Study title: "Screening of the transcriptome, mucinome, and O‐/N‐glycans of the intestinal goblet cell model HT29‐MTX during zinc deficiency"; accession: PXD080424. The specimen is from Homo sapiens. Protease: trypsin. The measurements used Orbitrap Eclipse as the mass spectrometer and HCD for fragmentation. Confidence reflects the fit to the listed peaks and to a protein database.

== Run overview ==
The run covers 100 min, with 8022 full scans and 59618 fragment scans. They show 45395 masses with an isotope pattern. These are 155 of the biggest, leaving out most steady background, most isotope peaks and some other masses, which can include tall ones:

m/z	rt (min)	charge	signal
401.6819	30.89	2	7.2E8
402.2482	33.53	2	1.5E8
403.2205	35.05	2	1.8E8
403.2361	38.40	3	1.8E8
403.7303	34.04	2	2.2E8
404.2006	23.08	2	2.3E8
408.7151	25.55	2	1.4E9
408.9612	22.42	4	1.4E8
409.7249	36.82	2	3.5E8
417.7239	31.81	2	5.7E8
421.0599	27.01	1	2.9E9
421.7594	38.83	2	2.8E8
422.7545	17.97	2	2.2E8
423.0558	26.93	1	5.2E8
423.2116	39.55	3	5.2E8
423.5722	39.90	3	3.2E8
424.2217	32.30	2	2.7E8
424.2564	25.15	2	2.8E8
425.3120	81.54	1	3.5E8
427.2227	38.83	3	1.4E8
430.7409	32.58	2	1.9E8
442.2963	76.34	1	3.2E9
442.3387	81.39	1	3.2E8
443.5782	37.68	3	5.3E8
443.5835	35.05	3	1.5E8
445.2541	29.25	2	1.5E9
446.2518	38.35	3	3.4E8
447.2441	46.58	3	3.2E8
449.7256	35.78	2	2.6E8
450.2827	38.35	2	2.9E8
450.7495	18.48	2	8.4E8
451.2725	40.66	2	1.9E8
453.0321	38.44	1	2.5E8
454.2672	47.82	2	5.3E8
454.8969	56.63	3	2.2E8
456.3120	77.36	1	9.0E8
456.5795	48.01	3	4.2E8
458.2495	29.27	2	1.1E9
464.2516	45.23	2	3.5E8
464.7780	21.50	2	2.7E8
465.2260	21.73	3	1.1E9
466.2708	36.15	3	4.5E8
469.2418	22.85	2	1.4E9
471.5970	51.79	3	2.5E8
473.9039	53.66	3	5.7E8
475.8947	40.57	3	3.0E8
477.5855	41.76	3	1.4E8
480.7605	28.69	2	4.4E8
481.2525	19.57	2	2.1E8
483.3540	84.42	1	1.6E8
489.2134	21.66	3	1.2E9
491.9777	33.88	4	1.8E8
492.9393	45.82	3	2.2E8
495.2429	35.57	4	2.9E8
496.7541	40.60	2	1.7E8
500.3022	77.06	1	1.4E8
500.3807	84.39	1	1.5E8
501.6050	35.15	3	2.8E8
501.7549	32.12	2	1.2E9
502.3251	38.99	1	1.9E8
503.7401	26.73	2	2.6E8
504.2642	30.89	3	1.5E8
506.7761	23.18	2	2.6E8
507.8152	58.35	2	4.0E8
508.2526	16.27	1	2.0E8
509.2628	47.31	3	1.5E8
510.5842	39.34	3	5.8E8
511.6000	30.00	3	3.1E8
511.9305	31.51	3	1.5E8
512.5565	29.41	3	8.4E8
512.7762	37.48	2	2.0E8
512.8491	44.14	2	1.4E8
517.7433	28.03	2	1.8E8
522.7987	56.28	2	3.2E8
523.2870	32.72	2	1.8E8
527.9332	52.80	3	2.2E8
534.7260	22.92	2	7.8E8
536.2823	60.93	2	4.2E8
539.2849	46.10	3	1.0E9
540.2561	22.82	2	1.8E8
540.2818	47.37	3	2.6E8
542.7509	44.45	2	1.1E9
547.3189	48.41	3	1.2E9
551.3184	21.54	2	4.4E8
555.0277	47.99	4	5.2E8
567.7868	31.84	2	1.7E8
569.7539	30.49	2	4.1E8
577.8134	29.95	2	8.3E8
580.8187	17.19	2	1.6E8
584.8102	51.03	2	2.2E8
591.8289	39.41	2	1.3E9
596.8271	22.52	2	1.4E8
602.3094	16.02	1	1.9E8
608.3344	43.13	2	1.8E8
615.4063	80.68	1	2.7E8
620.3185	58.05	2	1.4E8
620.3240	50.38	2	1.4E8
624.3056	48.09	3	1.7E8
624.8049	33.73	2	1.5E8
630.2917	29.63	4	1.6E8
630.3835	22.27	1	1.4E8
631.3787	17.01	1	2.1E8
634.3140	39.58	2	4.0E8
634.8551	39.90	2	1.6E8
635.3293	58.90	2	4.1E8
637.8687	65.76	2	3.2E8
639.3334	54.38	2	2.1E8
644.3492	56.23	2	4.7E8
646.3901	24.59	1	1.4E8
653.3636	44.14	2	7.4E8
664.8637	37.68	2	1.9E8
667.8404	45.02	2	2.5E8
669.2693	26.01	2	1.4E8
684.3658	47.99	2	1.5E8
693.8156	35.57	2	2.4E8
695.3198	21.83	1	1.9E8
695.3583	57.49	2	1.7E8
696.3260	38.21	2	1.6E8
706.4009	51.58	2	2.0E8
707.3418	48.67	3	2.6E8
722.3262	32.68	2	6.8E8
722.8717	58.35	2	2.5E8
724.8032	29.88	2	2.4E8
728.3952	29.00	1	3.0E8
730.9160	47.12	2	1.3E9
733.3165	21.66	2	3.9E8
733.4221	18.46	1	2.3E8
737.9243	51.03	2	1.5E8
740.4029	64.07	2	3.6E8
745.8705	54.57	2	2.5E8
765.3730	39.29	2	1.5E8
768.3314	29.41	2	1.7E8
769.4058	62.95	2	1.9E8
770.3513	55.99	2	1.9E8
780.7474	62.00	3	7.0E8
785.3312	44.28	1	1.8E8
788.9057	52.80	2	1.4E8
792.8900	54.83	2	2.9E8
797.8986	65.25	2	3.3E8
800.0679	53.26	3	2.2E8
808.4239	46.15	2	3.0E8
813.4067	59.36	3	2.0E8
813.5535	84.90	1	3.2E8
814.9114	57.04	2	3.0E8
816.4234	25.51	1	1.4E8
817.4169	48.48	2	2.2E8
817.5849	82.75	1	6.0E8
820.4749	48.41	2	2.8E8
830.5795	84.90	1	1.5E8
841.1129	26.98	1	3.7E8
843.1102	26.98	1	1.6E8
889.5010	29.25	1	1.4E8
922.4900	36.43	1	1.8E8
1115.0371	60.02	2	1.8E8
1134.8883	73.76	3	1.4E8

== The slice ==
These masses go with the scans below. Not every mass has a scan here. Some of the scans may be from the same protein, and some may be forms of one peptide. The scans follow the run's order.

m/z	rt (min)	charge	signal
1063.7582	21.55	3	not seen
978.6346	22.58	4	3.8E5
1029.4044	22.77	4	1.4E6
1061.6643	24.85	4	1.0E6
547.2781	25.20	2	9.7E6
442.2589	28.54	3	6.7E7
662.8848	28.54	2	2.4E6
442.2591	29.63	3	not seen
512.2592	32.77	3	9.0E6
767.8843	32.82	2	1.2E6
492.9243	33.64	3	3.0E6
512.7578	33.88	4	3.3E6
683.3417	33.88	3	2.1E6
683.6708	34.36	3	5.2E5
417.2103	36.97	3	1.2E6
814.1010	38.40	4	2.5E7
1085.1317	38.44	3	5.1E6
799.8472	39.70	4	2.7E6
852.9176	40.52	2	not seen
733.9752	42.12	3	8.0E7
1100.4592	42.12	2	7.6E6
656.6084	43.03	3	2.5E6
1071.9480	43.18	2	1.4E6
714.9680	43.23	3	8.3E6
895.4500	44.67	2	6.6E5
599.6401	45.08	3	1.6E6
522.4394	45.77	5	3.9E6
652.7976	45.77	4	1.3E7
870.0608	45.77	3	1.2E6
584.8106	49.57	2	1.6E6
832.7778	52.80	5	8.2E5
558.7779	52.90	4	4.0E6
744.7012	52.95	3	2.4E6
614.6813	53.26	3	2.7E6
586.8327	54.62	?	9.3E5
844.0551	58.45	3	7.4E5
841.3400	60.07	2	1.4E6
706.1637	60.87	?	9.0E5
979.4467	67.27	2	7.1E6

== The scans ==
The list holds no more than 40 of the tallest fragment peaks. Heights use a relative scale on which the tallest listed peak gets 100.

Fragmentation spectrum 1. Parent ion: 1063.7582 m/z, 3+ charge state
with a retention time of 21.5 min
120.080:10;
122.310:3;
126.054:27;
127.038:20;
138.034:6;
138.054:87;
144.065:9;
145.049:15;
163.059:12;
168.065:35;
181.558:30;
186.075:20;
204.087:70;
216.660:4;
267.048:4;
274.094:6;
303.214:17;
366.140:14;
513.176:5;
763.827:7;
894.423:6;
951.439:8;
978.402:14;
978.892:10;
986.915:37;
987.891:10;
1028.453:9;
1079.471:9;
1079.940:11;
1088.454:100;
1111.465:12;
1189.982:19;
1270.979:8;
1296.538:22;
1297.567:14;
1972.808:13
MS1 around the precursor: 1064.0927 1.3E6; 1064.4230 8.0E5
Peak labels: imm F at 120.080; HexNAc fragment oxonium at 138.054; HexNAc fragment oxonium at 144.065; HexNAc-2H2O oxonium at 168.065; HexNAc-H2O oxonium at 186.075; HexNAc oxonium at 204.087; y2 at 303.214; HexHexNAc oxonium at 366.140; y13++ at 763.827; y7 at 894.423; y8 at 951.439; Y0++ at 986.915; Y1++ at 1088.454; y9 at 1111.465; Y2++ at 1189.982; y11 at 1296.538; Y0 at 1972.808
What it could be:
1. FAN(HexNAc2Hex5)NTEGQC(cam)GTC(cam)TNDRK, very likely, 90%

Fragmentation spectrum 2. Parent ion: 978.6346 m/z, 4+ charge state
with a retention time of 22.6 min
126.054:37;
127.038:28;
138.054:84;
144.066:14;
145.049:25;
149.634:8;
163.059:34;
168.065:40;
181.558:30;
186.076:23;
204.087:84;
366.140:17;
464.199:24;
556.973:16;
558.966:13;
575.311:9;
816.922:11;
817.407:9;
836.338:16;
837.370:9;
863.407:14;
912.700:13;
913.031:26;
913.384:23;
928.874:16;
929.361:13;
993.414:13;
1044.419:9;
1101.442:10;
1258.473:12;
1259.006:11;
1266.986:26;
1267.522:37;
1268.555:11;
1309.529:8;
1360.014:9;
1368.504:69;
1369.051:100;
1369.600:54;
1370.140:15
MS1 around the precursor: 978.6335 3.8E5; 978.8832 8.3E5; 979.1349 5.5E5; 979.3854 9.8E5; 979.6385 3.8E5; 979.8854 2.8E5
Peak labels: no assignments
What it could be: no reliable match

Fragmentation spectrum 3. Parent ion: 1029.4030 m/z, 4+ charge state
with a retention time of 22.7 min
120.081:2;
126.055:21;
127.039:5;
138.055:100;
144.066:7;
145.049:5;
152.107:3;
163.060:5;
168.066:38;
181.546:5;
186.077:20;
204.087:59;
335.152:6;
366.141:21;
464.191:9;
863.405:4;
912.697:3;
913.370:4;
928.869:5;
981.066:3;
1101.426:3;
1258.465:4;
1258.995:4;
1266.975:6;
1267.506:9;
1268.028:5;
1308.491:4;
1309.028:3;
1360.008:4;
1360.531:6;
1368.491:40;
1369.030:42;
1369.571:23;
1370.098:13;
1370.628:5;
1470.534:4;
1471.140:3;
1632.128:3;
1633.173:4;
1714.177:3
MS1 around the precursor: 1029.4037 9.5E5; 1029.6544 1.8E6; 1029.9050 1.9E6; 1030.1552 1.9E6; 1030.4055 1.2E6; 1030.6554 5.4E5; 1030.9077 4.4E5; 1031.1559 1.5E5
Peak labels: imm F at 120.081; HexNAc fragment oxonium at 138.055; HexNAc fragment oxonium at 144.066; HexNAc-2H2O oxonium at 168.066; HexNAc-H2O oxonium at 186.077; HexNAc oxonium at 204.087; y2 at 335.152; HexHexNAc oxonium at 366.141; y3 at 464.191; y6 at 863.405; Y1+++ at 912.697; y15++ at 928.869; Y4++ at 1632.128
What it could be:
1. FAN(HexNAc3Hex6)NTEGQC(cam)GTC(cam)TNDRKDEC(cam)R, very likely, 90%

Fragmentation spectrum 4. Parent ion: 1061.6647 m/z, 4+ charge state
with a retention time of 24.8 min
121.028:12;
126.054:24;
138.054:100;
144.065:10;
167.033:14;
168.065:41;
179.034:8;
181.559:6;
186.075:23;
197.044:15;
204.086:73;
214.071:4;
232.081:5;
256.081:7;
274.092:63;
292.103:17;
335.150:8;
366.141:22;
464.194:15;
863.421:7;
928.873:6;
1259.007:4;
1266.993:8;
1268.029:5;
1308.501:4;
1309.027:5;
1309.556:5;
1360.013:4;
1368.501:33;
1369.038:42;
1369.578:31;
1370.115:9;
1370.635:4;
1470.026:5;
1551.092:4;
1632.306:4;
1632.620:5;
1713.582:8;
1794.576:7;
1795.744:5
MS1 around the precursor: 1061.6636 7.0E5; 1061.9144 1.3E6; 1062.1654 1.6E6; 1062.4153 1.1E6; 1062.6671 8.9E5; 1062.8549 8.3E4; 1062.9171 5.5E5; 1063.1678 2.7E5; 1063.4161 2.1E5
Peak labels: HexNAc fragment oxonium at 138.054; HexNAc fragment oxonium at 144.065; HexNAc-2H2O oxonium at 168.065; HexNAc-H2O oxonium at 186.075; HexNAc oxonium at 204.086; NeuAc-H2O oxonium at 274.092; NeuAc oxonium at 292.103; y2 at 335.150; HexHexNAc oxonium at 366.141; y3 at 464.194; y6 at 863.421; y15++ at 928.873; Y0++ at 1266.993; Y3++ at 1551.092
What it could be:
1. FAN(HexNAc3Hex5NeuAc1)NTEGQC(cam)GTC(cam)TNDRKDEC(cam)R, very likely, 90%

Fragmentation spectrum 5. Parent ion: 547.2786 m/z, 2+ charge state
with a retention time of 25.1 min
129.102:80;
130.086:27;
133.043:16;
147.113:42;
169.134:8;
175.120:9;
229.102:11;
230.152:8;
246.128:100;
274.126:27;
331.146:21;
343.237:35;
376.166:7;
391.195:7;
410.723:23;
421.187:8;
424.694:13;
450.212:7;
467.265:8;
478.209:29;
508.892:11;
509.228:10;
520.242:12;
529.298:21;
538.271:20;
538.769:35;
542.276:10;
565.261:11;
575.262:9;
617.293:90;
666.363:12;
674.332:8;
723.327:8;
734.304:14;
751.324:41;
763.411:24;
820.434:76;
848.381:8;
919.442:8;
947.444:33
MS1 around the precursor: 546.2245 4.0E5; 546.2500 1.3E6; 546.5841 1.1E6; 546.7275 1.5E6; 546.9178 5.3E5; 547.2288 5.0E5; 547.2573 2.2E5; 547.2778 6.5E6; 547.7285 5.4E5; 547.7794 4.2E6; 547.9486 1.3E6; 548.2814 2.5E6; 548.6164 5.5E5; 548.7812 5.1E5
Peak labels: y1-H2O at 129.102; y1-NH3 at 130.086; a1 at 133.043; y1 at 147.113; a2 at 246.128; b2 at 274.126; b3 at 331.146; y3 at 343.237; b7++ at 376.166; y8++ at 410.723; int(PHGE) at 421.187; b8++ at 424.694; y9++ at 467.265; y5 at 529.298; prec-H2O++ at 538.271; prec-NH3++ at 538.769; b5 at 565.261; y6 at 666.363; a7 at 723.327; b7 at 751.324; y7 at 763.411; y8 at 820.434; b8 at 848.381; b9 at 947.444
What it could be:
1. C(cam)LGPHGEPVK, near certain, 99%

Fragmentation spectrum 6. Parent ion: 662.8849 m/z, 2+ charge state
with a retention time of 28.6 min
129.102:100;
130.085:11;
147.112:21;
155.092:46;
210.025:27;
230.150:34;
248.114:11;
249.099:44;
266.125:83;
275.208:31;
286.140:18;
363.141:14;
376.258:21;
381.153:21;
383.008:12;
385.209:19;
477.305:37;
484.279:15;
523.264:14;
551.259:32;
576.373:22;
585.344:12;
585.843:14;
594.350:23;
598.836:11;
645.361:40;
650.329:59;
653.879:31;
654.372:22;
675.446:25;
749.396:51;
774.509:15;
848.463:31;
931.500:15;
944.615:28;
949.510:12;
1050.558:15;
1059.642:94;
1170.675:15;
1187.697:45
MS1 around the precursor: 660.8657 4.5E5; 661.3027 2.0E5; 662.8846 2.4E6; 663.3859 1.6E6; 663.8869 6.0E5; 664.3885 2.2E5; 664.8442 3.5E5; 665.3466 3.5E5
Peak labels: y1-H2O at 129.102; y1-NH3 at 130.085; y1 at 147.112; int(TK) at 230.150; b2-H2O at 248.114; b2-NH3 at 249.099; b2 at 266.125; y2 at 275.208; int(DGL) at 286.140; b3-H2O at 363.141; y3 at 376.258; b3 at 381.153; int(DGLV) at 385.209; y4 at 477.305; a5 at 523.264; b5 at 551.259; y5 at 576.373; y11-H2O++ at 585.344; y11-NH3++ at 585.843; y11++ at 594.350; b6 at 650.329; prec-H2O++ at 653.879; prec-NH3++ at 654.372; y6 at 675.446; b7 at 749.396; y7 at 774.509; b8 at 848.463; b9-H2O at 931.500; y9 at 944.615; b9 at 949.510; b10 at 1050.558; y10 at 1059.642; y11-NH3 at 1170.675; y11 at 1187.697
What it could be:
1. HQDGLVVVTTKK, near certain, 99%

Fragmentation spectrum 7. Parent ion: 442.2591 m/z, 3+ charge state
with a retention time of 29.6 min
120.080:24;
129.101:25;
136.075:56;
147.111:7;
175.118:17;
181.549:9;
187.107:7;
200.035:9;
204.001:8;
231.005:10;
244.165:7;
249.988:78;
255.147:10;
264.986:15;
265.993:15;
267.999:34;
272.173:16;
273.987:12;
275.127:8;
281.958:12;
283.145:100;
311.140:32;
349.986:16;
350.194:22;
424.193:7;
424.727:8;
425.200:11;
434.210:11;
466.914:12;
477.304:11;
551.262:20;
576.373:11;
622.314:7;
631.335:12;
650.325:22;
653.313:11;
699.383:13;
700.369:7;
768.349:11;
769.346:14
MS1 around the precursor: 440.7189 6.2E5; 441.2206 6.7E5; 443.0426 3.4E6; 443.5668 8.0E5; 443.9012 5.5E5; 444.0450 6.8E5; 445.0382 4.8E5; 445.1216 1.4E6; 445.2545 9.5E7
Same neutral mass as scan 6, at another charge. The peaks in common include that scan's b5, b6, y1, y4 and y5.
Peak labels: y1-H2O at 129.101; y1 at 147.111; b8++ at 424.727; y4 at 477.304; b5 at 551.262; y5 at 576.373; b6 at 650.325
What it could be:
1. HQDGLVVVTTKK, very likely, 90%

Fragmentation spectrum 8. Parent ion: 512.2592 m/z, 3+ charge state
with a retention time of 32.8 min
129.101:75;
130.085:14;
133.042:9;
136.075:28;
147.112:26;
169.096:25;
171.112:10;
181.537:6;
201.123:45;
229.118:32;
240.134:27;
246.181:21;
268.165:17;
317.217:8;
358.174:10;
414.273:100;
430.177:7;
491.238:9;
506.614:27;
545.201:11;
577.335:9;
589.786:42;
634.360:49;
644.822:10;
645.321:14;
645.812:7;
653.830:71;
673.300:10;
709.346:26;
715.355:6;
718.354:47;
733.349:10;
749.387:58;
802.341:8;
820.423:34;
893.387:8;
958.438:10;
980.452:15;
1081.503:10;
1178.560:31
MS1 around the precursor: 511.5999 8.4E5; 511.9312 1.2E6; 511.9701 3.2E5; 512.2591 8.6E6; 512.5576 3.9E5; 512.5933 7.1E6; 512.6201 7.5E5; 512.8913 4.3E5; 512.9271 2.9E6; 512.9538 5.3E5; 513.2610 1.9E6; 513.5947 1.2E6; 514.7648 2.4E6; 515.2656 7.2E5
Peak labels: y1-H2O at 129.101; y1-NH3 at 130.085; imm C(cam) at 133.042; imm Y at 136.075; y1 at 147.112; int(PA) at 169.096; int(AV) at 171.112; a2 at 201.123; b2 at 229.118; y2 at 246.181; int(PAV) at 268.165; y3 at 317.217; b6++ at 358.174; y4 at 414.273; int(PTC(cam)A) at 430.177; int(PTC(cam)AN(deam)) at 545.201; y5 at 577.335; y11++ at 589.786; y6 at 634.360; y12-H2O++ at 644.822; y12-NH3++ at 645.321; y12++ at 653.830; y13-H2O++ at 709.346; b6 at 715.355; y13++ at 718.354; y7 at 749.387; y8 at 820.423; b9 at 958.438; y9 at 980.452; y10 at 1081.503; y11 at 1178.560
What it could be:
1. VEKPTC(cam)AN(deam)GYPAVK, near certain, 99%

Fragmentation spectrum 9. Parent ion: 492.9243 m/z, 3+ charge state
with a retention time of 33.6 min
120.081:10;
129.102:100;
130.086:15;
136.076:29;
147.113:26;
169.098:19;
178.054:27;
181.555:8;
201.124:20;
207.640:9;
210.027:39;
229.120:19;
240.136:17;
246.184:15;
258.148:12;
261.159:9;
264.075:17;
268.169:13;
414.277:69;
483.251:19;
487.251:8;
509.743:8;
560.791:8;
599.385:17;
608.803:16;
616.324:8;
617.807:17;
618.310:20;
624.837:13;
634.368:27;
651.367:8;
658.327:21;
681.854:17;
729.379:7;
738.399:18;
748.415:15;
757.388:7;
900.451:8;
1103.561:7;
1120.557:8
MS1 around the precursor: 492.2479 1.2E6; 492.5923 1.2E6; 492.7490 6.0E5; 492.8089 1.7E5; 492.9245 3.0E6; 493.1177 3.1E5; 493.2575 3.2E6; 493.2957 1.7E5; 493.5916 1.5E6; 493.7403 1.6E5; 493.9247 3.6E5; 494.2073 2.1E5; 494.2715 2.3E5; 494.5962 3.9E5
Relative to scan 8, the neutral mass is about 58.00 Da lighter. Recurring here: that scan's b2, y1, y2, y4 and y6. Shifted by that mass, divided by the ion's charge: that scan's b9 to 900.451, y11 to 1120.557, y11++ to 560.791, y12++ to 624.837.
Peak labels: y1-H2O at 129.102; y1-NH3 at 130.086; imm Y at 136.076; y1 at 147.113; a2 at 201.124; y4++ at 207.640; b2 at 229.120; y2 at 246.184; int(PAV) at 268.169; y4 at 414.277; prec-NH3+++ at 487.251; y11++ at 560.791; y12-NH3++ at 616.324; y12++ at 624.837; y6 at 634.368; b6 at 658.327; b7 at 729.379; y7 at 748.415; b9 at 900.451; y11 at 1120.557
What it could be:
1. VEKPTCANGYPAVK, near certain, 99%

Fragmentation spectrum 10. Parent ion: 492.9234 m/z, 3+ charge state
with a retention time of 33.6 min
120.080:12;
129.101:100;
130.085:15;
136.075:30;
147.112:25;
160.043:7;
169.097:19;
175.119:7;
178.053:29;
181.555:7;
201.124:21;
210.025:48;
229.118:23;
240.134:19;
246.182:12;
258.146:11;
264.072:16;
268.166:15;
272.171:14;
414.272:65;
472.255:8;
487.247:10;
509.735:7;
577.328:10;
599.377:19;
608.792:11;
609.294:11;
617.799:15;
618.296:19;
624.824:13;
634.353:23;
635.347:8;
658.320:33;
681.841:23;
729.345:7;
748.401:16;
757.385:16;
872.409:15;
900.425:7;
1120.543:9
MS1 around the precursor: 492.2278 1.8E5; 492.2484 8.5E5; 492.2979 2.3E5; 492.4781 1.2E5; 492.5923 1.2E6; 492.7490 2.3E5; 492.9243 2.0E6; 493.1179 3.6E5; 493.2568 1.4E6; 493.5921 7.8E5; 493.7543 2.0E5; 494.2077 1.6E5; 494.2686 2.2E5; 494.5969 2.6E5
The same precursor as scan 9 and at about the same time. Recurring here: scan 9's b6, y1, y2, y4, y6, y7, y11 and y12++.
Peak labels: y1-H2O at 129.101; y1-NH3 at 130.085; imm Y at 136.075; y1 at 147.112; int(PA) at 169.097; a2 at 201.124; b2 at 229.118; int(EK-H2O) at 240.134; y2 at 246.182; int(EK) at 258.146; int(PAV) at 268.166; y4 at 414.272; prec-NH3+++ at 487.247; y5 at 577.328; y12++ at 624.824; y6 at 634.353; b6 at 658.320; y7 at 748.401; b9 at 900.425; y11 at 1120.543
What it could be:
1. VEKPTCANGYPAVK, near certain, 99%

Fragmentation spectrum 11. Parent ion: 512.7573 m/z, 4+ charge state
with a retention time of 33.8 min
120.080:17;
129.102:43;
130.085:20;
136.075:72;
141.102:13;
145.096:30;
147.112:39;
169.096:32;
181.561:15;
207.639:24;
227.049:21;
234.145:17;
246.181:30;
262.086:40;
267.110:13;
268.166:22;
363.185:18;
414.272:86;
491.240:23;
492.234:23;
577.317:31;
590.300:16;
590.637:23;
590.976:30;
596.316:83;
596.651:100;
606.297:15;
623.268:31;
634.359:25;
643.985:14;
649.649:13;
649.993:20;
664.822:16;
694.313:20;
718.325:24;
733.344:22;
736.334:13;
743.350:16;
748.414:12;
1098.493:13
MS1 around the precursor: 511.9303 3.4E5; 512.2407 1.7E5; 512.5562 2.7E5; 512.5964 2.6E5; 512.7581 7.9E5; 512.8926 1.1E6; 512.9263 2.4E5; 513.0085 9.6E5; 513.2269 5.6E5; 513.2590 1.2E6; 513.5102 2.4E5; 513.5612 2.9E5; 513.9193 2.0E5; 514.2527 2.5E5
Compared with scan 9, this peptide measures about 571.25 Da heavier. Recurring here: that scan's y1, y2, y4, y4++, y6 and y7.
Peak labels: y1-H2O at 129.102; y1-NH3 at 130.085; imm Y at 136.075; int(PA-CO) at 141.102; y1 at 147.112; int(PA) at 169.096; y4++ at 207.639; y2 at 246.181; b2 at 262.086; int(PAV) at 268.166; y4 at 414.272; b13+++ at 491.240; y16+++ at 596.316; y16+++ iso1 at 596.651; b10-H2O++ at 606.297; y6 at 634.359; y17+++ at 649.649; b13++ at 736.334; b6 at 743.350; y7 at 748.414
What it could be:
1. TC(cam)PRVEKPTC(cam)ANGYPAVK, near certain, 99%

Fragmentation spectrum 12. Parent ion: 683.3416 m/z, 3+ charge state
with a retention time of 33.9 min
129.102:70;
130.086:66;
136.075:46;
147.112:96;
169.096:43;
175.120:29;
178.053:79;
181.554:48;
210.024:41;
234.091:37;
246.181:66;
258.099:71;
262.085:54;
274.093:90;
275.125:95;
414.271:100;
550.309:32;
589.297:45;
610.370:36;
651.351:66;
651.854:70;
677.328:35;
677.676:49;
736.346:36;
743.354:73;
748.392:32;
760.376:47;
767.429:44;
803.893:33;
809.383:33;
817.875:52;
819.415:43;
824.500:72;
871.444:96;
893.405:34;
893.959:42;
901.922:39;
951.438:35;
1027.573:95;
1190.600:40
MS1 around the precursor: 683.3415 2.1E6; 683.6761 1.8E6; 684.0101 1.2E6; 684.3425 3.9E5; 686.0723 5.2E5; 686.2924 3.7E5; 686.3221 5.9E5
The same neutral mass as scan 11, in a different charge state and at about the same time. The peaks in common include that scan's b2, b6, b13++, y1, y2 and y4.
Peak labels: y1-H2O at 129.102; y1-NH3 at 130.086; imm Y at 136.075; y1 at 147.112; int(PA) at 169.096; a2 at 234.091; y2 at 246.181; b2 at 262.085; y4 at 414.271; y11++ at 589.297; int(PRVEK) at 610.370; prec-H2O+++ at 677.328; prec-NH3+++ at 677.676; b13++ at 736.346; b6 at 743.354; y7 at 748.392; b14++ at 817.875; b7 at 871.444; b16-NH3++ at 893.405; y16++ at 893.959; b16++ at 901.922; b17++ at 951.438
What it could be:
1. TC(cam)PRVEKPTC(cam)ANGYPAVK, very likely, 90%

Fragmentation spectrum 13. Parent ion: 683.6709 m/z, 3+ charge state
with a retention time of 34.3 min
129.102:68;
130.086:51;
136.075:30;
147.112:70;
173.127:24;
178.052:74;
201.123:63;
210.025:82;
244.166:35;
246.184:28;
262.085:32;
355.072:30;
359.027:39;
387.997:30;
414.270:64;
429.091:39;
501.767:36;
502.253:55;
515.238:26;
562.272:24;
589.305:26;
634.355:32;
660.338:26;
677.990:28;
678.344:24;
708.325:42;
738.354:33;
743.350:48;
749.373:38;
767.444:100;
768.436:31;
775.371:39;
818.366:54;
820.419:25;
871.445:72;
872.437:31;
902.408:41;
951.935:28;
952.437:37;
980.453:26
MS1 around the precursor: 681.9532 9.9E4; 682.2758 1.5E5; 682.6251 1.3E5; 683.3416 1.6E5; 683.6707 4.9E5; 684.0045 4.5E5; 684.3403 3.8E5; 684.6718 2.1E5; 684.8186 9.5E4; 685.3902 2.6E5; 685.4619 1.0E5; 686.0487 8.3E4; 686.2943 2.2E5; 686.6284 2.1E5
Relative to scan 12, the neutral mass is about 0.99 Da heavier. The peaks in common include scan 12's b2, b6, b7, y1, y2 and y4. Shifted by that mass, divided by the ion's charge: that scan's b14++ to 818.366, b16++ to 902.408, b17++ to 951.935, y7 to 749.373.
Peak labels: y1-H2O at 129.102; y1-NH3 at 130.086; imm Y at 136.075; y1 at 147.112; y2 at 246.184; b2 at 262.085; y4 at 414.270; b4 at 515.238; y6 at 634.355; prec-NH3+++ at 677.990; b12++ at 708.325; b6 at 743.350; y7 at 749.373; b14++ at 818.366; y8 at 820.419; b7 at 871.445; b16++ at 902.408; b17++ at 951.935; b17++ iso1 at 952.437; y9 at 980.453
What it could be:
1. TC(cam)PRVEKPTC(cam)AN(deam)GYPAVK, near certain, 99%

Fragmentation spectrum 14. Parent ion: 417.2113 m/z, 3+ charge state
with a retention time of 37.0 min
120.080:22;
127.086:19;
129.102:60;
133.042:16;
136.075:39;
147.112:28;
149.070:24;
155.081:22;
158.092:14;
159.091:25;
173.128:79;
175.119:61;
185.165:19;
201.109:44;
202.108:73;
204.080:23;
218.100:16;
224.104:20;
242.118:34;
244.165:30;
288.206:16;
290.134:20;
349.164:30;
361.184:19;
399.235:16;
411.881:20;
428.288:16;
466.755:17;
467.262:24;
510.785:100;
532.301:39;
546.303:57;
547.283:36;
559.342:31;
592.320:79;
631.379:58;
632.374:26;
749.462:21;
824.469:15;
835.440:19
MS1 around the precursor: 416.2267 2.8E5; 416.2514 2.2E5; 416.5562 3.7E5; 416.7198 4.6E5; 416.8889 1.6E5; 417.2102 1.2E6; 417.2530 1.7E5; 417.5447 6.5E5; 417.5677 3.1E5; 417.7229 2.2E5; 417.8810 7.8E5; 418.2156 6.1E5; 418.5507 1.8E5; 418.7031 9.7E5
Peak labels: y1-H2O at 129.102; y1 at 147.112; imm W at 159.091; y2 at 244.165; a2 at 290.134; y9++ at 466.755; y5 at 592.320; y8 at 835.440
What it could be:
1. WMPGSVPNHPK, near certain, 99%

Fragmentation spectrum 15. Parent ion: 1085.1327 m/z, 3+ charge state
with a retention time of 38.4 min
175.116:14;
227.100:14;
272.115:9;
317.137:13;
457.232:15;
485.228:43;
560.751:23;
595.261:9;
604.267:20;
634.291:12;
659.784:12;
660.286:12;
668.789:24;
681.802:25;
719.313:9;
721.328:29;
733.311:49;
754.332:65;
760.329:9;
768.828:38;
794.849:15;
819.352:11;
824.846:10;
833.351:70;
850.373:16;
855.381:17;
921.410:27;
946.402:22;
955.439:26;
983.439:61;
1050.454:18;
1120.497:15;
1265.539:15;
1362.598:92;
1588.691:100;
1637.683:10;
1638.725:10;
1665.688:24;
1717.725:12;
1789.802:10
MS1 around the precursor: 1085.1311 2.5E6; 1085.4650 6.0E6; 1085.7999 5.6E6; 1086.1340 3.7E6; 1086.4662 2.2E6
Peak labels: y1 at 175.116; b2 at 317.137; a4 at 457.232; b4 at 485.228; b10++ at 560.751; b11-H2O++ at 595.261; b11++ at 604.267; y5 at 634.291; b12-H2O++ at 659.784; b12-NH3++ at 660.286; b12++ at 668.789; y12++ at 681.802; y6 at 721.328; b13++ at 733.311; b7 at 754.332; b14++ at 768.828; y14++ at 794.849; b15-NH3++ at 824.846; b15++ at 833.351; y7 at 850.373; b8 at 855.381; y8 at 921.410; b17++ at 946.402; a9 at 955.439; b9 at 983.439; y9 at 1050.454; b10 at 1120.497; y11 at 1265.539; y12 at 1362.598; y14 at 1588.691; b15 at 1665.688; y15 at 1717.725
What it could be:
1. RC(cam)PAPGDTQHSEEAEPEPSQEAESGSWER, near certain, 99%

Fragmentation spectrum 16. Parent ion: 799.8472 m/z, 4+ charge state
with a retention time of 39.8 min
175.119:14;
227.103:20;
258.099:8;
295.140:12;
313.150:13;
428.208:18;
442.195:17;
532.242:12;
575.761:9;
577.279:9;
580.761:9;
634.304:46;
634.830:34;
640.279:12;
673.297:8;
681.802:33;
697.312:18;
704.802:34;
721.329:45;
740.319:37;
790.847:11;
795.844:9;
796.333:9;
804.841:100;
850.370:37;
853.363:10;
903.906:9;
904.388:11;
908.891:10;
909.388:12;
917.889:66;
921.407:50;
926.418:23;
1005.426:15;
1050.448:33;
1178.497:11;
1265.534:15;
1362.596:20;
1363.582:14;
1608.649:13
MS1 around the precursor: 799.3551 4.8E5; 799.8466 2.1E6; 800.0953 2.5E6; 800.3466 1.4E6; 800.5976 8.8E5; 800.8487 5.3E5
Relative to scan 15, this peptide measures about 57.02 Da lighter. Recurring here: that scan's y1, y6, y7, y8, y9, y11, y12 and y12++. Shifted by that mass, divided by the ion's charge: that scan's b4 to 428.208, b7 to 697.312, b9 to 926.418, b10++ to 532.242, b11++ to 575.761.
Peak labels: y1 at 175.119; int(EP) at 227.103; int(PSQ-H2O) at 295.140; int(PSQ) at 313.150; b4 at 428.208; int(EPSQ) at 442.195; b10++ at 532.242; b11++ at 575.761; y4 at 577.279; b12++ at 640.279; y12++ at 681.802; b7 at 697.312; b13++ at 704.802; y6 at 721.329; b14++ at 740.319; b15-NH3++ at 796.333; b15++ at 804.841; y7 at 850.370; b16++ at 853.363; y8-NH3 at 904.388; b17-H2O++ at 908.891; b9-NH3 at 909.388; b17++ at 917.889; y8 at 921.407; b9 at 926.418; y9 at 1050.448; y11 at 1265.534; y12 at 1362.596
What it could be:
1. RCPAPGDTQHSEEAEPEPSQEAESGSWER, near certain, 99%

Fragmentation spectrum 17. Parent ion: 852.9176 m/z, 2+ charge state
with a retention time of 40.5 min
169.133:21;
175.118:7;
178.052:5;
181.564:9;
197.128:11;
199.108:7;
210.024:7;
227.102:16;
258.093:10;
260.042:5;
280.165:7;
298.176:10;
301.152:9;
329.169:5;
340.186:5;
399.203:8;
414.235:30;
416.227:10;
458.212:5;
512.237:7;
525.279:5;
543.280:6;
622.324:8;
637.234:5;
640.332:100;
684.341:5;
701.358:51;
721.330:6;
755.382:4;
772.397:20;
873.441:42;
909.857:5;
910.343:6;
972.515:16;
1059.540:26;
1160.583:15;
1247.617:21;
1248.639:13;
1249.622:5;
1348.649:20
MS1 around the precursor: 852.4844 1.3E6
Peak labels: int(PV-CO) at 169.133; y1 at 175.118; int(PV) at 197.128; int(TP) at 199.108; b2 at 258.093; int(PVT-H2O) at 280.165; int(PVT) at 298.176; a3 at 329.169; y4-NH3 at 399.203; y4 at 416.227; b4 at 458.212; y7-NH3 at 684.341; y7 at 701.358; y8-NH3 at 755.382; y8 at 772.397; y9 at 873.441; y10 at 972.515; y11 at 1059.540; y12 at 1160.583; y13 at 1247.617; y14 at 1348.649
What it could be:
1. C(cam)PVTSTSVTAPSTPSGR, near certain, 99%

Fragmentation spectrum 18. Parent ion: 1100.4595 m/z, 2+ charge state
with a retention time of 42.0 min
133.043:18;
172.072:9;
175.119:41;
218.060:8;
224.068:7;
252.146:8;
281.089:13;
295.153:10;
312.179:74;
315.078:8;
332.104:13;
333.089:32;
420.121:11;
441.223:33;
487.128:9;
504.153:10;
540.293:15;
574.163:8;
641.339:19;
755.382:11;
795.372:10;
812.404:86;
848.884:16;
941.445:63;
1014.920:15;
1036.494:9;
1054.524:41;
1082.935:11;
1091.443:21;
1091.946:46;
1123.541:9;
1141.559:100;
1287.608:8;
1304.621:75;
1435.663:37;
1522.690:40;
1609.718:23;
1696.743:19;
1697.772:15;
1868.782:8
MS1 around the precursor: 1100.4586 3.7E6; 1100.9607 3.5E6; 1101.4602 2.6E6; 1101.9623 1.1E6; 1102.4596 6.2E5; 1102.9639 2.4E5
Peak labels: imm C(cam) at 133.043; b2 at 172.072; y1 at 175.119; int(C(cam)G) at 218.060; y2-NH3 at 295.153; y2 at 312.179; b3-NH3 at 315.078; b3 at 332.104; int(C(cam)GD) at 333.089; int(C(cam)GDS) at 420.121; y3 at 441.223; b5-NH3 at 487.128; b5 at 504.153; y4 at 540.293; b6-NH3 at 574.163; y5 at 641.339; y6 at 755.382; y7-NH3 at 795.372; y7 at 812.404; y15++ at 848.884; y8 at 941.445; y18++ at 1014.920; y9 at 1054.524; prec-H2O++ at 1091.443; prec-NH3++ at 1091.946; y10-H2O at 1123.541; y10 at 1141.559; y11-NH3 at 1287.608; y11 at 1304.621; y12 at 1435.663; y13 at 1522.690; y14 at 1609.718; y15 at 1696.743; y17 at 1868.782
What it could be:
1. GNC(cam)GDSSSMYSLEGNTVEHR, near certain, 99%

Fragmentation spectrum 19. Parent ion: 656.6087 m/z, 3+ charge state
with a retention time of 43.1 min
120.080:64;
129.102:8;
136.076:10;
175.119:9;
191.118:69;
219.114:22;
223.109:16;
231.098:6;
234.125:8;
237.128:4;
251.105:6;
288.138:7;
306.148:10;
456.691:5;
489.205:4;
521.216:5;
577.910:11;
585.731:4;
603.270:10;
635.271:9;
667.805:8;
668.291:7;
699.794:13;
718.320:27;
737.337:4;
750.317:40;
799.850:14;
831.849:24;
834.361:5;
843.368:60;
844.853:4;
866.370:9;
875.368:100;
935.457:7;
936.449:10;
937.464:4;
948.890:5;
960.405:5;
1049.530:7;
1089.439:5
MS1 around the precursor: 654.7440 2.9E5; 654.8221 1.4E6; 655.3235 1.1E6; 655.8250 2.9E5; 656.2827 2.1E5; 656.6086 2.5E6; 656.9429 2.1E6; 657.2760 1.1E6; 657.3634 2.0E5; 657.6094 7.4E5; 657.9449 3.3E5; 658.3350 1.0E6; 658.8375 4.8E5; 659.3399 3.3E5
Peak labels: imm F at 120.080; imm Y at 136.076; y1 at 175.119; a2 at 191.118; b2 at 219.114; int(SY-CO) at 223.109; int(TE) at 231.098; int(SY) at 251.105; b3-H2O at 288.138; b3 at 306.148; y7++ at 456.691; y8++ at 521.216; y9++ at 585.731; y10-CH4SO++ at 603.270; y10++ at 635.271; y11++ at 699.794; y12-CH4SO++ at 718.320; y12++ at 750.317; y13-CH4SO++ at 799.850; y13++ at 831.849; y14-CH4SO++ at 843.368; y14-H2O++ at 866.370; y14++ at 875.368; y15++ at 948.890
What it could be:
1. AFSYTEVEEC(cam)GC(cam)M(ox)GRR, near certain, 99%

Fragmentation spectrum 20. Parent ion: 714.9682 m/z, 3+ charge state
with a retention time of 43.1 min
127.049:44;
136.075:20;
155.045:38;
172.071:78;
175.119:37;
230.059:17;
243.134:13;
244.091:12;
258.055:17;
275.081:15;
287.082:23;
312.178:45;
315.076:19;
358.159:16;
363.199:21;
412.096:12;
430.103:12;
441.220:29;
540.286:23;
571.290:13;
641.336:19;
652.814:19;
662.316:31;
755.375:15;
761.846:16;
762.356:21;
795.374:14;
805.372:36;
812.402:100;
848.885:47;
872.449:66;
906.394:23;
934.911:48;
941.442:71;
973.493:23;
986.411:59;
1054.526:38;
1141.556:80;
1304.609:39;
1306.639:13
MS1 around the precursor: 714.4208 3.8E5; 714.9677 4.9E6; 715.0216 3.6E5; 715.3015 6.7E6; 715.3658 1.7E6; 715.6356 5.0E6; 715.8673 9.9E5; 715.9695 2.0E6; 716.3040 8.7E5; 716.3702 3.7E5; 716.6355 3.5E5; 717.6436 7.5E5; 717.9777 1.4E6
Relative to scan 18, this peptide measures about 57.02 Da lighter. Recurring here: that scan's y5, y6, y7, y8, y9, y10, y11 and y15++. Shifted by that mass, divided by the ion's charge: that scan's b3 to 275.081, y18++ to 986.411.
Peak labels: imm Y at 136.075; b2-NH3 at 155.045; b2 at 172.071; y1 at 175.119; int(LE) at 243.134; b3-NH3 at 258.055; b3 at 275.081; y2 at 312.178; b4-NH3 at 315.076; b5-NH3 at 430.103; y3 at 441.220; y4 at 540.286; y10++ at 571.290; y5 at 641.336; y11++ at 652.814; y6 at 755.375; y13++ at 761.846; y7-NH3 at 795.374; y14++ at 805.372; y7 at 812.402; y15++ at 848.885; y16++ at 906.394; y17++ at 934.911; y8 at 941.442; y18++ at 986.411; y9 at 1054.526; y10 at 1141.556; y11 at 1304.609
What it could be:
1. GNCGDSSSMYSLEGNTVEHR, near certain, 99%

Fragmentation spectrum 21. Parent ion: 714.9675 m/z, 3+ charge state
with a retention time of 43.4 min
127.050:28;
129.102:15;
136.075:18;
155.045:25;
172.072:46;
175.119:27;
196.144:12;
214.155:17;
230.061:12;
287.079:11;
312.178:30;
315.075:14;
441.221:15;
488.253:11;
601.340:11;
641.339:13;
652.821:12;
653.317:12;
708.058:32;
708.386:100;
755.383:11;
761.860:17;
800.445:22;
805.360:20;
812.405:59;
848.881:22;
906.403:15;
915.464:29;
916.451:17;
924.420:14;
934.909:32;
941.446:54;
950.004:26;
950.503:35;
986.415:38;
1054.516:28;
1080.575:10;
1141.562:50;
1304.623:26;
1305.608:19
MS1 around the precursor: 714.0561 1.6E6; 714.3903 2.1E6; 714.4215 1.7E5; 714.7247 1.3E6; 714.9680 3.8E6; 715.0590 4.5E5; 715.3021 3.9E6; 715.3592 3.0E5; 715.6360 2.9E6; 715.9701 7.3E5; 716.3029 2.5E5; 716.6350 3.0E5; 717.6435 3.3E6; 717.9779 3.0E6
Same precursor as scan 20 and at about the same time. Shared peaks include that scan's y11, y11++, y13++, y14++, y15++, y16++, y17++ and y18++.
Peak labels: imm Y at 136.075; b2-NH3 at 155.045; b2 at 172.072; y1 at 175.119; y2 at 312.178; b4-NH3 at 315.075; y3 at 441.221; y5 at 641.339; y11++ at 652.821; y6 at 755.383; y13++ at 761.860; y14++ at 805.360; y7 at 812.405; y15++ at 848.881; y16++ at 906.403; y8-NH3 at 924.420; y17++ at 934.909; y8 at 941.446; y18++ at 986.415; y9 at 1054.516; y10 at 1141.562; y11 at 1304.623
What it could be:
1. GNCGDSSSMYSLEGNTVEHR, near certain, 99%

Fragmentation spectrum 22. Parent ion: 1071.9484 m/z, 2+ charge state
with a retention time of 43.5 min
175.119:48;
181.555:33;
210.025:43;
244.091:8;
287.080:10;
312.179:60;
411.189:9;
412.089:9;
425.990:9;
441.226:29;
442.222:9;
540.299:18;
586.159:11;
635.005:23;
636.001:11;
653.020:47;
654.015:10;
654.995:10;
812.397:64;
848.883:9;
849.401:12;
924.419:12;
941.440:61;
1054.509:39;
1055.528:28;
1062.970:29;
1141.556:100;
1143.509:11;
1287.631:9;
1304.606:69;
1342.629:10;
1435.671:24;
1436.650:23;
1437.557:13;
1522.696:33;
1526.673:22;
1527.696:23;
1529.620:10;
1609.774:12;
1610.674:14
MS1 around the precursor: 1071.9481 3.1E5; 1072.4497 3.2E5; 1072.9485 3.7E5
The same neutral mass as scan 20, at another charge and at about the same time. A modification may sit on another residue here, which would move the fragments between the two sites. Recurring here: scan 20's y3, y4, y7, y8, y9, y10, y11 and y15++.
Peak labels: y1 at 175.119; y2 at 312.179; y3 at 441.226; y4 at 540.299; y7 at 812.397; y15++ at 848.883; y8-NH3 at 924.419; y8 at 941.440; y9 at 1054.509; y10 at 1141.556; y11 at 1304.606; y12 at 1435.671; y13 at 1522.696
What it could be:
1. NC(cam)GDSSSMYSLEGNTVEHR, near certain, 99%

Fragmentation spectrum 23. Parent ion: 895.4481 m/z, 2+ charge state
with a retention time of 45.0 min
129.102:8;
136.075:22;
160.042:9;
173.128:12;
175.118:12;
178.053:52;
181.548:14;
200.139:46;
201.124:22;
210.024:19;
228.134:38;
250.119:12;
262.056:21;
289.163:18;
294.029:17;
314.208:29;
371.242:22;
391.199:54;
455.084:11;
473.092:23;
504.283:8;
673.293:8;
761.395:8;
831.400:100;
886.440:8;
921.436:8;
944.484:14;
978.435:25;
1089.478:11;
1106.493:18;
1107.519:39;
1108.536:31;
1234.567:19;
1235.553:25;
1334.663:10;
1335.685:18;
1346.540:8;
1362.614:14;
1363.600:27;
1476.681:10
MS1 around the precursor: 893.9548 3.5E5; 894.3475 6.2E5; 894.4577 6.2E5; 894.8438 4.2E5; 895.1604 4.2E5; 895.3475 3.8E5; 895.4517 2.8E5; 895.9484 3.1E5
Peak labels: a2 at 173.128; y1 at 175.118; b2 at 201.124; b3 at 314.208; y3 at 371.242; y12-H2O++ at 673.293; prec-H2O++ at 886.440; y9 at 978.435; y10 at 1106.493; y12 at 1363.600; y13 at 1476.681
What it could be:
1. SLIIQ(deam)QQGC(cam)SSSEPVR, toss-up, 50%
2. SLIIQQ(deam)QGC(cam)SSSEPVR, toss-up, 40%
3. SLIIQQQGC(cam)SSSEPVR with an M+1 precursor, long shot, 5%

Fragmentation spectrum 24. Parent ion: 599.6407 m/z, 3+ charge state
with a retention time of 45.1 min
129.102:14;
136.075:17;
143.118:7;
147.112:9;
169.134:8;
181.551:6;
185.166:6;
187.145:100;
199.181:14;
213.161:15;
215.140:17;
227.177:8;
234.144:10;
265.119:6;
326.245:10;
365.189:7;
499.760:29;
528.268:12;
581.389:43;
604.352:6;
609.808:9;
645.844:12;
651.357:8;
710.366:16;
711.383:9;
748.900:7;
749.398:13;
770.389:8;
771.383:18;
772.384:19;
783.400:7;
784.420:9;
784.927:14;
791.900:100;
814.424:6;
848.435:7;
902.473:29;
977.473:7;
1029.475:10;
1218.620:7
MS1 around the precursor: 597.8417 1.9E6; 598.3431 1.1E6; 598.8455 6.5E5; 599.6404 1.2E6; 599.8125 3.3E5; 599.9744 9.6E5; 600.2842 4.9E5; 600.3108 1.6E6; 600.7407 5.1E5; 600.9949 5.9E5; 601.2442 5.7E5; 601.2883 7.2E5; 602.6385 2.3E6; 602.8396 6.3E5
Peak labels: y1-H2O at 129.102; imm Y at 136.075; y1 at 147.112; a2 at 187.145; b2 at 215.140; y2 at 234.144; y3 at 365.189; y12+++ at 528.268; y10++ at 645.844; y11++ at 710.366; y12++ at 791.900; y13++ at 848.435
What it could be:
1. TIYEYHRVELQMSK, near certain, 99%

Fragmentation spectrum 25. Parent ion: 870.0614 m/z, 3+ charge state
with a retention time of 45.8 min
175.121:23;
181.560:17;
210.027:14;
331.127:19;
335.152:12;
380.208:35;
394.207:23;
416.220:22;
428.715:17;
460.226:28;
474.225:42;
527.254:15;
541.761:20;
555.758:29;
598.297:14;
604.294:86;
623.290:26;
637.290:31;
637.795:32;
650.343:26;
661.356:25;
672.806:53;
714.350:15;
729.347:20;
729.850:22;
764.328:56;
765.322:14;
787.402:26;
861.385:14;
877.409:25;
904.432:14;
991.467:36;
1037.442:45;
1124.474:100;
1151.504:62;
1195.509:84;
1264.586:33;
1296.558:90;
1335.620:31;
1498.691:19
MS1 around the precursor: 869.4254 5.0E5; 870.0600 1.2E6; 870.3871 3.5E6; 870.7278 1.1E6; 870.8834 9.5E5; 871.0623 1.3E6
Peak labels: y1 at 175.121; b7++ at 394.207; b8++ at 474.225; b9++ at 555.758; b10++ at 637.290; b10++ iso1 at 637.795; b6 at 650.343; y5 at 661.356; b11++ at 672.806; b12++ at 729.347; b12++ iso1 at 729.850; b7 at 787.402; y7 at 904.432; y8 at 991.467; y9 at 1151.504; y10 at 1264.586; y11 at 1335.620; y12 at 1498.691
What it could be:
1. HRDLAGHC(cam)YYALC(cam)SQDC(cam)QVVR, near certain, 99%
Likely interfering peptide: SADGLTASC(cam)LC(cam)PATC(cam)R (2+, m/z 870.38): b4 at 331.127; y2 at 335.152; y5 at 604.294; y6 at 764.328; y7 at 877.409; y8 at 1037.442; y9 at 1124.474; y10 at 1195.509; y11 at 1296.558

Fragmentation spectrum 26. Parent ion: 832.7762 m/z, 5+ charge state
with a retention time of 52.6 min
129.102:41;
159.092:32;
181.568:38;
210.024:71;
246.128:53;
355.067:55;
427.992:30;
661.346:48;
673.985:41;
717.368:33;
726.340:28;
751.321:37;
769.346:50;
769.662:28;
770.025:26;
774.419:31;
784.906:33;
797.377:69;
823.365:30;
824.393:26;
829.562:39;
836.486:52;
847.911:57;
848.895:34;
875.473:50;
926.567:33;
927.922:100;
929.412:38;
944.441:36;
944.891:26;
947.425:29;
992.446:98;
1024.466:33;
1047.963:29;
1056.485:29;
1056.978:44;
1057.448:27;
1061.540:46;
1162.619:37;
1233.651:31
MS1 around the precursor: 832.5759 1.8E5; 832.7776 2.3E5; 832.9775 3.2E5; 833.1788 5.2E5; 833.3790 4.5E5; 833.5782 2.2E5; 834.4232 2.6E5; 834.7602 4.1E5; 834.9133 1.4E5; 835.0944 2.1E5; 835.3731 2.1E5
Peak labels: y1-H2O at 129.102; imm W at 159.092; a2 at 246.128; y5 at 661.346; y12++ at 717.368; b7 at 751.321; y6 at 774.419; b15++ at 784.906; y13++ at 797.377; y14++ at 847.911; y7 at 875.473; y15++ at 927.922; b9-H2O at 929.412; b18++ at 944.441; b9 at 947.425; y16++ at 992.446; b19++ at 1024.466; y17-NH3++ at 1047.963; y17++ at 1056.485; y17++ iso1 at 1056.978; y8 at 1061.540; y9 at 1162.619; y10 at 1233.651
What it could be:
1. C(cam)LGPHGEPVKVGHTVGM(ox)DC(cam)QEC(cam)TC(cam)EAATWTLTC(cam)RPK with an M+1 precursor, very likely, 90%

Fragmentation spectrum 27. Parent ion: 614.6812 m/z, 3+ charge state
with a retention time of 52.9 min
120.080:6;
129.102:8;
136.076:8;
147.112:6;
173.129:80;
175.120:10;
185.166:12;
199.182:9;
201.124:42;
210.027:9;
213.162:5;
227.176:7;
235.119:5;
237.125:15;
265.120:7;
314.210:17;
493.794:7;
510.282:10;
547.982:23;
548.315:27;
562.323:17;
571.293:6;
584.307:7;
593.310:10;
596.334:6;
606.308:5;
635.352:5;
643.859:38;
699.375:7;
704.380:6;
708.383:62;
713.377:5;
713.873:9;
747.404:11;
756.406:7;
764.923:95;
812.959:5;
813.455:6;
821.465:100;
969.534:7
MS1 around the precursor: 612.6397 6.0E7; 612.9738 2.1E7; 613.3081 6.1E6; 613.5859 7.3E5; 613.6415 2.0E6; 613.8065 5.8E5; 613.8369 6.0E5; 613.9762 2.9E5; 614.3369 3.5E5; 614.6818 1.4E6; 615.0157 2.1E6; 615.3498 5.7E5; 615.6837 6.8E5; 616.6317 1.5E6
Peak labels: imm Y at 136.076; a2 at 173.129; y1 at 175.120; int(VL-CO) at 185.166; int(II-CO) at 199.182; b2 at 201.124; int(VL) at 213.162; int(II) at 227.176; b3 at 314.210; y8++ at 493.794; y12+++ at 510.282; y13+++ at 547.982; y13+++ iso1 at 548.315; y9++ at 562.323; y10-NH3++ at 635.352; y10++ at 643.859; y11-H2O++ at 699.375; y11++ at 708.383; y12-NH3++ at 756.406; y12++ at 764.923; y13-NH3++ at 812.959; y13-NH3++ iso1 at 813.455; y13++ at 821.465
What it could be:
1. SIILEYHQDRVVLTR, near certain, 99%

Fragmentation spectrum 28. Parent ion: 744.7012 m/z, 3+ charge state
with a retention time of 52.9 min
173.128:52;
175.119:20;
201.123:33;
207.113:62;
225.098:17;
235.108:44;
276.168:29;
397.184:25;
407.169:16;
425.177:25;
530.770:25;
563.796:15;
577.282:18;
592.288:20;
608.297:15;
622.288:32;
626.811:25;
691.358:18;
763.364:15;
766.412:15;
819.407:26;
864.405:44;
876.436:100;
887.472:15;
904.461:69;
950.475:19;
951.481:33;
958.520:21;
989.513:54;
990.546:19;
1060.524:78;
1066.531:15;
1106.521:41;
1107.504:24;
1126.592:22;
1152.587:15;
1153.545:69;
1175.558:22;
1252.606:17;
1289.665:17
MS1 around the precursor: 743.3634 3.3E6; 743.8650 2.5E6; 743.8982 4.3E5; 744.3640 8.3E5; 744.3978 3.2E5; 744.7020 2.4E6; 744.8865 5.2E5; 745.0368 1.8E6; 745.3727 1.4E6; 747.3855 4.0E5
Peak labels: y1 at 175.119; a4 at 397.184; b4-H2O at 407.169; b4 at 425.177; y10++ at 563.796; y5 at 592.288; b11++ at 622.288; y6 at 691.358; y7 at 819.407; y8 at 876.436; y16++ at 904.461; y9 at 989.513; b10 at 1106.521; y10 at 1126.592
What it could be:
1. AESHPEVNIEHLGQVVQCSR, very likely, 90%

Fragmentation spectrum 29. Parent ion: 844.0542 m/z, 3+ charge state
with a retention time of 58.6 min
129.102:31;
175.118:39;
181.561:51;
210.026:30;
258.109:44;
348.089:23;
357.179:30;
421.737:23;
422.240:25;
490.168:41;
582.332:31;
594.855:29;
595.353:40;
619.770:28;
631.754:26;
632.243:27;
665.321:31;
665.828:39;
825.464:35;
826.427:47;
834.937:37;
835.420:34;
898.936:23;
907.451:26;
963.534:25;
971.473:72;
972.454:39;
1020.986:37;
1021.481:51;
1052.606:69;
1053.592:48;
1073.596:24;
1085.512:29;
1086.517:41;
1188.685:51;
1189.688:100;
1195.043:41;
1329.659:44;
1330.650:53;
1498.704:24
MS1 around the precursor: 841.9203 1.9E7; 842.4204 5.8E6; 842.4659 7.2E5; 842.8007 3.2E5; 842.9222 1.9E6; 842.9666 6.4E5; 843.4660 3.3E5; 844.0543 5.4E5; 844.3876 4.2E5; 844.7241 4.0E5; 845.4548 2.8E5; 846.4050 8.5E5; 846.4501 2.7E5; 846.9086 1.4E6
Peak labels: y1 at 175.118; b3 at 258.109; y7++ at 421.737; y7++ iso1 at 422.240; b5 at 490.168; y10-H2O++ at 582.332; y16++ at 971.473; y17++ at 1020.986; y17++ iso1 at 1021.481; y9 at 1052.606; y18++ at 1085.512
What it could be:
1. AADCEVEQWDSDEPIPAKELER, very likely, 90%

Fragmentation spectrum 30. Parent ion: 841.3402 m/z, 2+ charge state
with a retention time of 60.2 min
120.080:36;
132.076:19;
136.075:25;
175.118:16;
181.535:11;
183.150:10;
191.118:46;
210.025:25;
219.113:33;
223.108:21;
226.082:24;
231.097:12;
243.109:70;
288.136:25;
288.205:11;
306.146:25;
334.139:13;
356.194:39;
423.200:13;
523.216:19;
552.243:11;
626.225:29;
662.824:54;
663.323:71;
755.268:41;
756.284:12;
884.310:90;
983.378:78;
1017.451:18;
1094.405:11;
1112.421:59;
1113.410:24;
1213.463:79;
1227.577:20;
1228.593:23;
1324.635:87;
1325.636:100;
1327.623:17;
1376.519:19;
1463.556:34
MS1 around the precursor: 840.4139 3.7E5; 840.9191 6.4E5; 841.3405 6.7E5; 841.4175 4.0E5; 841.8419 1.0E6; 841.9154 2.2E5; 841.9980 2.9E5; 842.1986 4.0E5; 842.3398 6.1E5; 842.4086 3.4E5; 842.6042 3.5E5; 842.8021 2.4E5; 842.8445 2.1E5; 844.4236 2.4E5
Relative to scan 19, this peptide measures about 286.14 Da lighter. Recurring here: that scan's b2, b3 and y1.
Peak labels: imm F at 120.080; imm Y at 136.075; y1 at 175.118; a2 at 191.118; b2 at 219.113; int(TE) at 231.097; b3-H2O at 288.136; b3 at 306.146; y5 at 523.216; b5-H2O at 552.243; y6 at 626.225; y7 at 755.268; y8 at 884.310; y9 at 983.378; y10-H2O at 1094.405; y10 at 1112.421; y11 at 1213.463; y12 at 1376.519; y13 at 1463.556
What it could be:
1. AFSYTEVEECGCMGR, near certain, 99%

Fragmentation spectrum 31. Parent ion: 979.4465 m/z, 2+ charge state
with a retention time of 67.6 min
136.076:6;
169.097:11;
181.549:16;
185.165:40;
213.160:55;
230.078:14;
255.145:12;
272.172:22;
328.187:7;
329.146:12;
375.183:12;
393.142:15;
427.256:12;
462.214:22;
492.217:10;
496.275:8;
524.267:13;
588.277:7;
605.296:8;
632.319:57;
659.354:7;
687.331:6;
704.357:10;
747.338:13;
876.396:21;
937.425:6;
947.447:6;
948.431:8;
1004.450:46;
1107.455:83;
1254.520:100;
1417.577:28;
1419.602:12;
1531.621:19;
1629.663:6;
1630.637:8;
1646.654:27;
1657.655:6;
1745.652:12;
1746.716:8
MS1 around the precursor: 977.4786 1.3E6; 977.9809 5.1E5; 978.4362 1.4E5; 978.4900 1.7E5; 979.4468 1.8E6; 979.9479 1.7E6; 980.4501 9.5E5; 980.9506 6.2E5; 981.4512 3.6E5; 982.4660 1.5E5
Peak labels: imm Y at 136.076; a2 at 185.165; b2 at 213.160; int(DN) at 230.078; y2-NH3 at 255.145; y2 at 272.172; int(LVD) at 328.187; int(VDN) at 329.146; y3 at 375.183; int(DNY) at 393.142; b4 at 427.256; y4 at 462.214; b5-NH3 at 524.267; y6 at 632.319; b6-NH3 at 687.331; b6 at 704.357; y7 at 747.338; y8 at 876.396; b8-NH3 at 937.425; y10 at 1004.450; y11 at 1107.455; y12 at 1254.520; y13 at 1417.577; y14 at 1531.621; y15-NH3 at 1629.663; y15 at 1646.654
What it could be:
1. VLVDNYFCGAEDGLSCPR, near certain, 99%

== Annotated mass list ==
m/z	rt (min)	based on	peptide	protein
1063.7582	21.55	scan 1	FAN(HexNAc2Hex5)NTEGQC(cam)GTC(cam)TNDRK	MUC5AC
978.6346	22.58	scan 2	unassigned	-
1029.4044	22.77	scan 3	FAN(HexNAc3Hex6)NTEGQC(cam)GTC(cam)TNDRKDEC(cam)R	MUC5AC
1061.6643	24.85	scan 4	FAN(HexNAc3Hex5NeuAc1)NTEGQC(cam)GTC(cam)TNDRKDEC(cam)R	MUC5AC
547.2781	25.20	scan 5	C(cam)LGPHGEPVK	MUC5AC
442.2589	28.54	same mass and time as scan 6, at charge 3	HQDGLVVVTTKK	MUC5AC
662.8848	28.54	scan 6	HQDGLVVVTTKK	MUC5AC
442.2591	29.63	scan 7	HQDGLVVVTTKK	MUC5AC
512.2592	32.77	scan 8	VEKPTC(cam)AN(deam)GYPAVK	MUC5AC
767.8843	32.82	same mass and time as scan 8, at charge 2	VEKPTC(cam)AN(deam)GYPAVK	MUC5AC
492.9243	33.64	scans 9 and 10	VEKPTCANGYPAVK	MUC5AC
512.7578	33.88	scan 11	TC(cam)PRVEKPTC(cam)ANGYPAVK	MUC5AC
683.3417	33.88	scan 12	TC(cam)PRVEKPTC(cam)ANGYPAVK	MUC5AC
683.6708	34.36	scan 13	TC(cam)PRVEKPTC(cam)AN(deam)GYPAVK	MUC5AC
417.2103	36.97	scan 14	WMPGSVPNHPK	GCNT3
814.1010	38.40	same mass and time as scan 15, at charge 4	RC(cam)PAPGDTQHSEEAEPEPSQEAESGSWER	MUC5AC
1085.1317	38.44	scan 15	RC(cam)PAPGDTQHSEEAEPEPSQEAESGSWER	MUC5AC
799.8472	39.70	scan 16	RCPAPGDTQHSEEAEPEPSQEAESGSWER	MUC5AC
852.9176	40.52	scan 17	C(cam)PVTSTSVTAPSTPSGR	MUC5AC
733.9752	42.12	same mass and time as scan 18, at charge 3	GNC(cam)GDSSSMYSLEGNTVEHR	MUC5AC
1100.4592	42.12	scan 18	GNC(cam)GDSSSMYSLEGNTVEHR	MUC5AC
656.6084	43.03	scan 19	AFSYTEVEEC(cam)GC(cam)M(ox)GRR	MUC5AC
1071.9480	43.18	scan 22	NC(cam)GDSSSMYSLEGNTVEHR	MUC5AC
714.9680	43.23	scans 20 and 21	GNCGDSSSMYSLEGNTVEHR	MUC5AC
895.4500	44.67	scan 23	SLIIQ(deam)QQGC(cam)SSSEPVR (modification uncertain)	MUC5AC
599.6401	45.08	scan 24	TIYEYHRVELQMSK	PLXDC2
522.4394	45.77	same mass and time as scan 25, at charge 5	HRDLAGHC(cam)YYALC(cam)SQDC(cam)QVVR	MUC5AC
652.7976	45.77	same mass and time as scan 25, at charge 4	HRDLAGHC(cam)YYALC(cam)SQDC(cam)QVVR	MUC5AC
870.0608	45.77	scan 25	HRDLAGHC(cam)YYALC(cam)SQDC(cam)QVVR	MUC5AC
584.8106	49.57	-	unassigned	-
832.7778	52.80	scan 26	C(cam)LGPHGEPVKVGHTVGM(ox)DC(cam)QEC(cam)TC(cam)EAATWTLTC(cam)RPK with an M+1 precursor	MUC5AC
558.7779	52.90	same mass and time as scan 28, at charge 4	AESHPEVNIEHLGQVVQCSR	MUC5AC
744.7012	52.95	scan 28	AESHPEVNIEHLGQVVQCSR	MUC5AC
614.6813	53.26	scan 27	SIILEYHQDRVVLTR	MUC5AC
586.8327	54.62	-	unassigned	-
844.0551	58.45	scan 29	AADCEVEQWDSDEPIPAKELER	GRHPR
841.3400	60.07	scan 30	AFSYTEVEECGCMGR	MUC5AC
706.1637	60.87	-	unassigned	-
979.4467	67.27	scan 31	VLVDNYFCGAEDGLSCPR	MUC5AC

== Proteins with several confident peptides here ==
- Scans 1, 3, 4, 5, 6, 7, 8, 9, 10, 11, 12, 13, 15, 16, 17, 18, 19, 20, 21, 22, 23, 25, 26, 27, 28, 30 and 31: 18 peptides of Mucin-5AC (MUC5AC, P98088). These scans cover residues 3624-3640, 4678-4697, 4800-4820, 4887-4904, 4960-4992, 5055-5075, 5278-5313, 5485-5496, 5538-5553, 5559-5578 and 5603-5646 of its 5654 residues.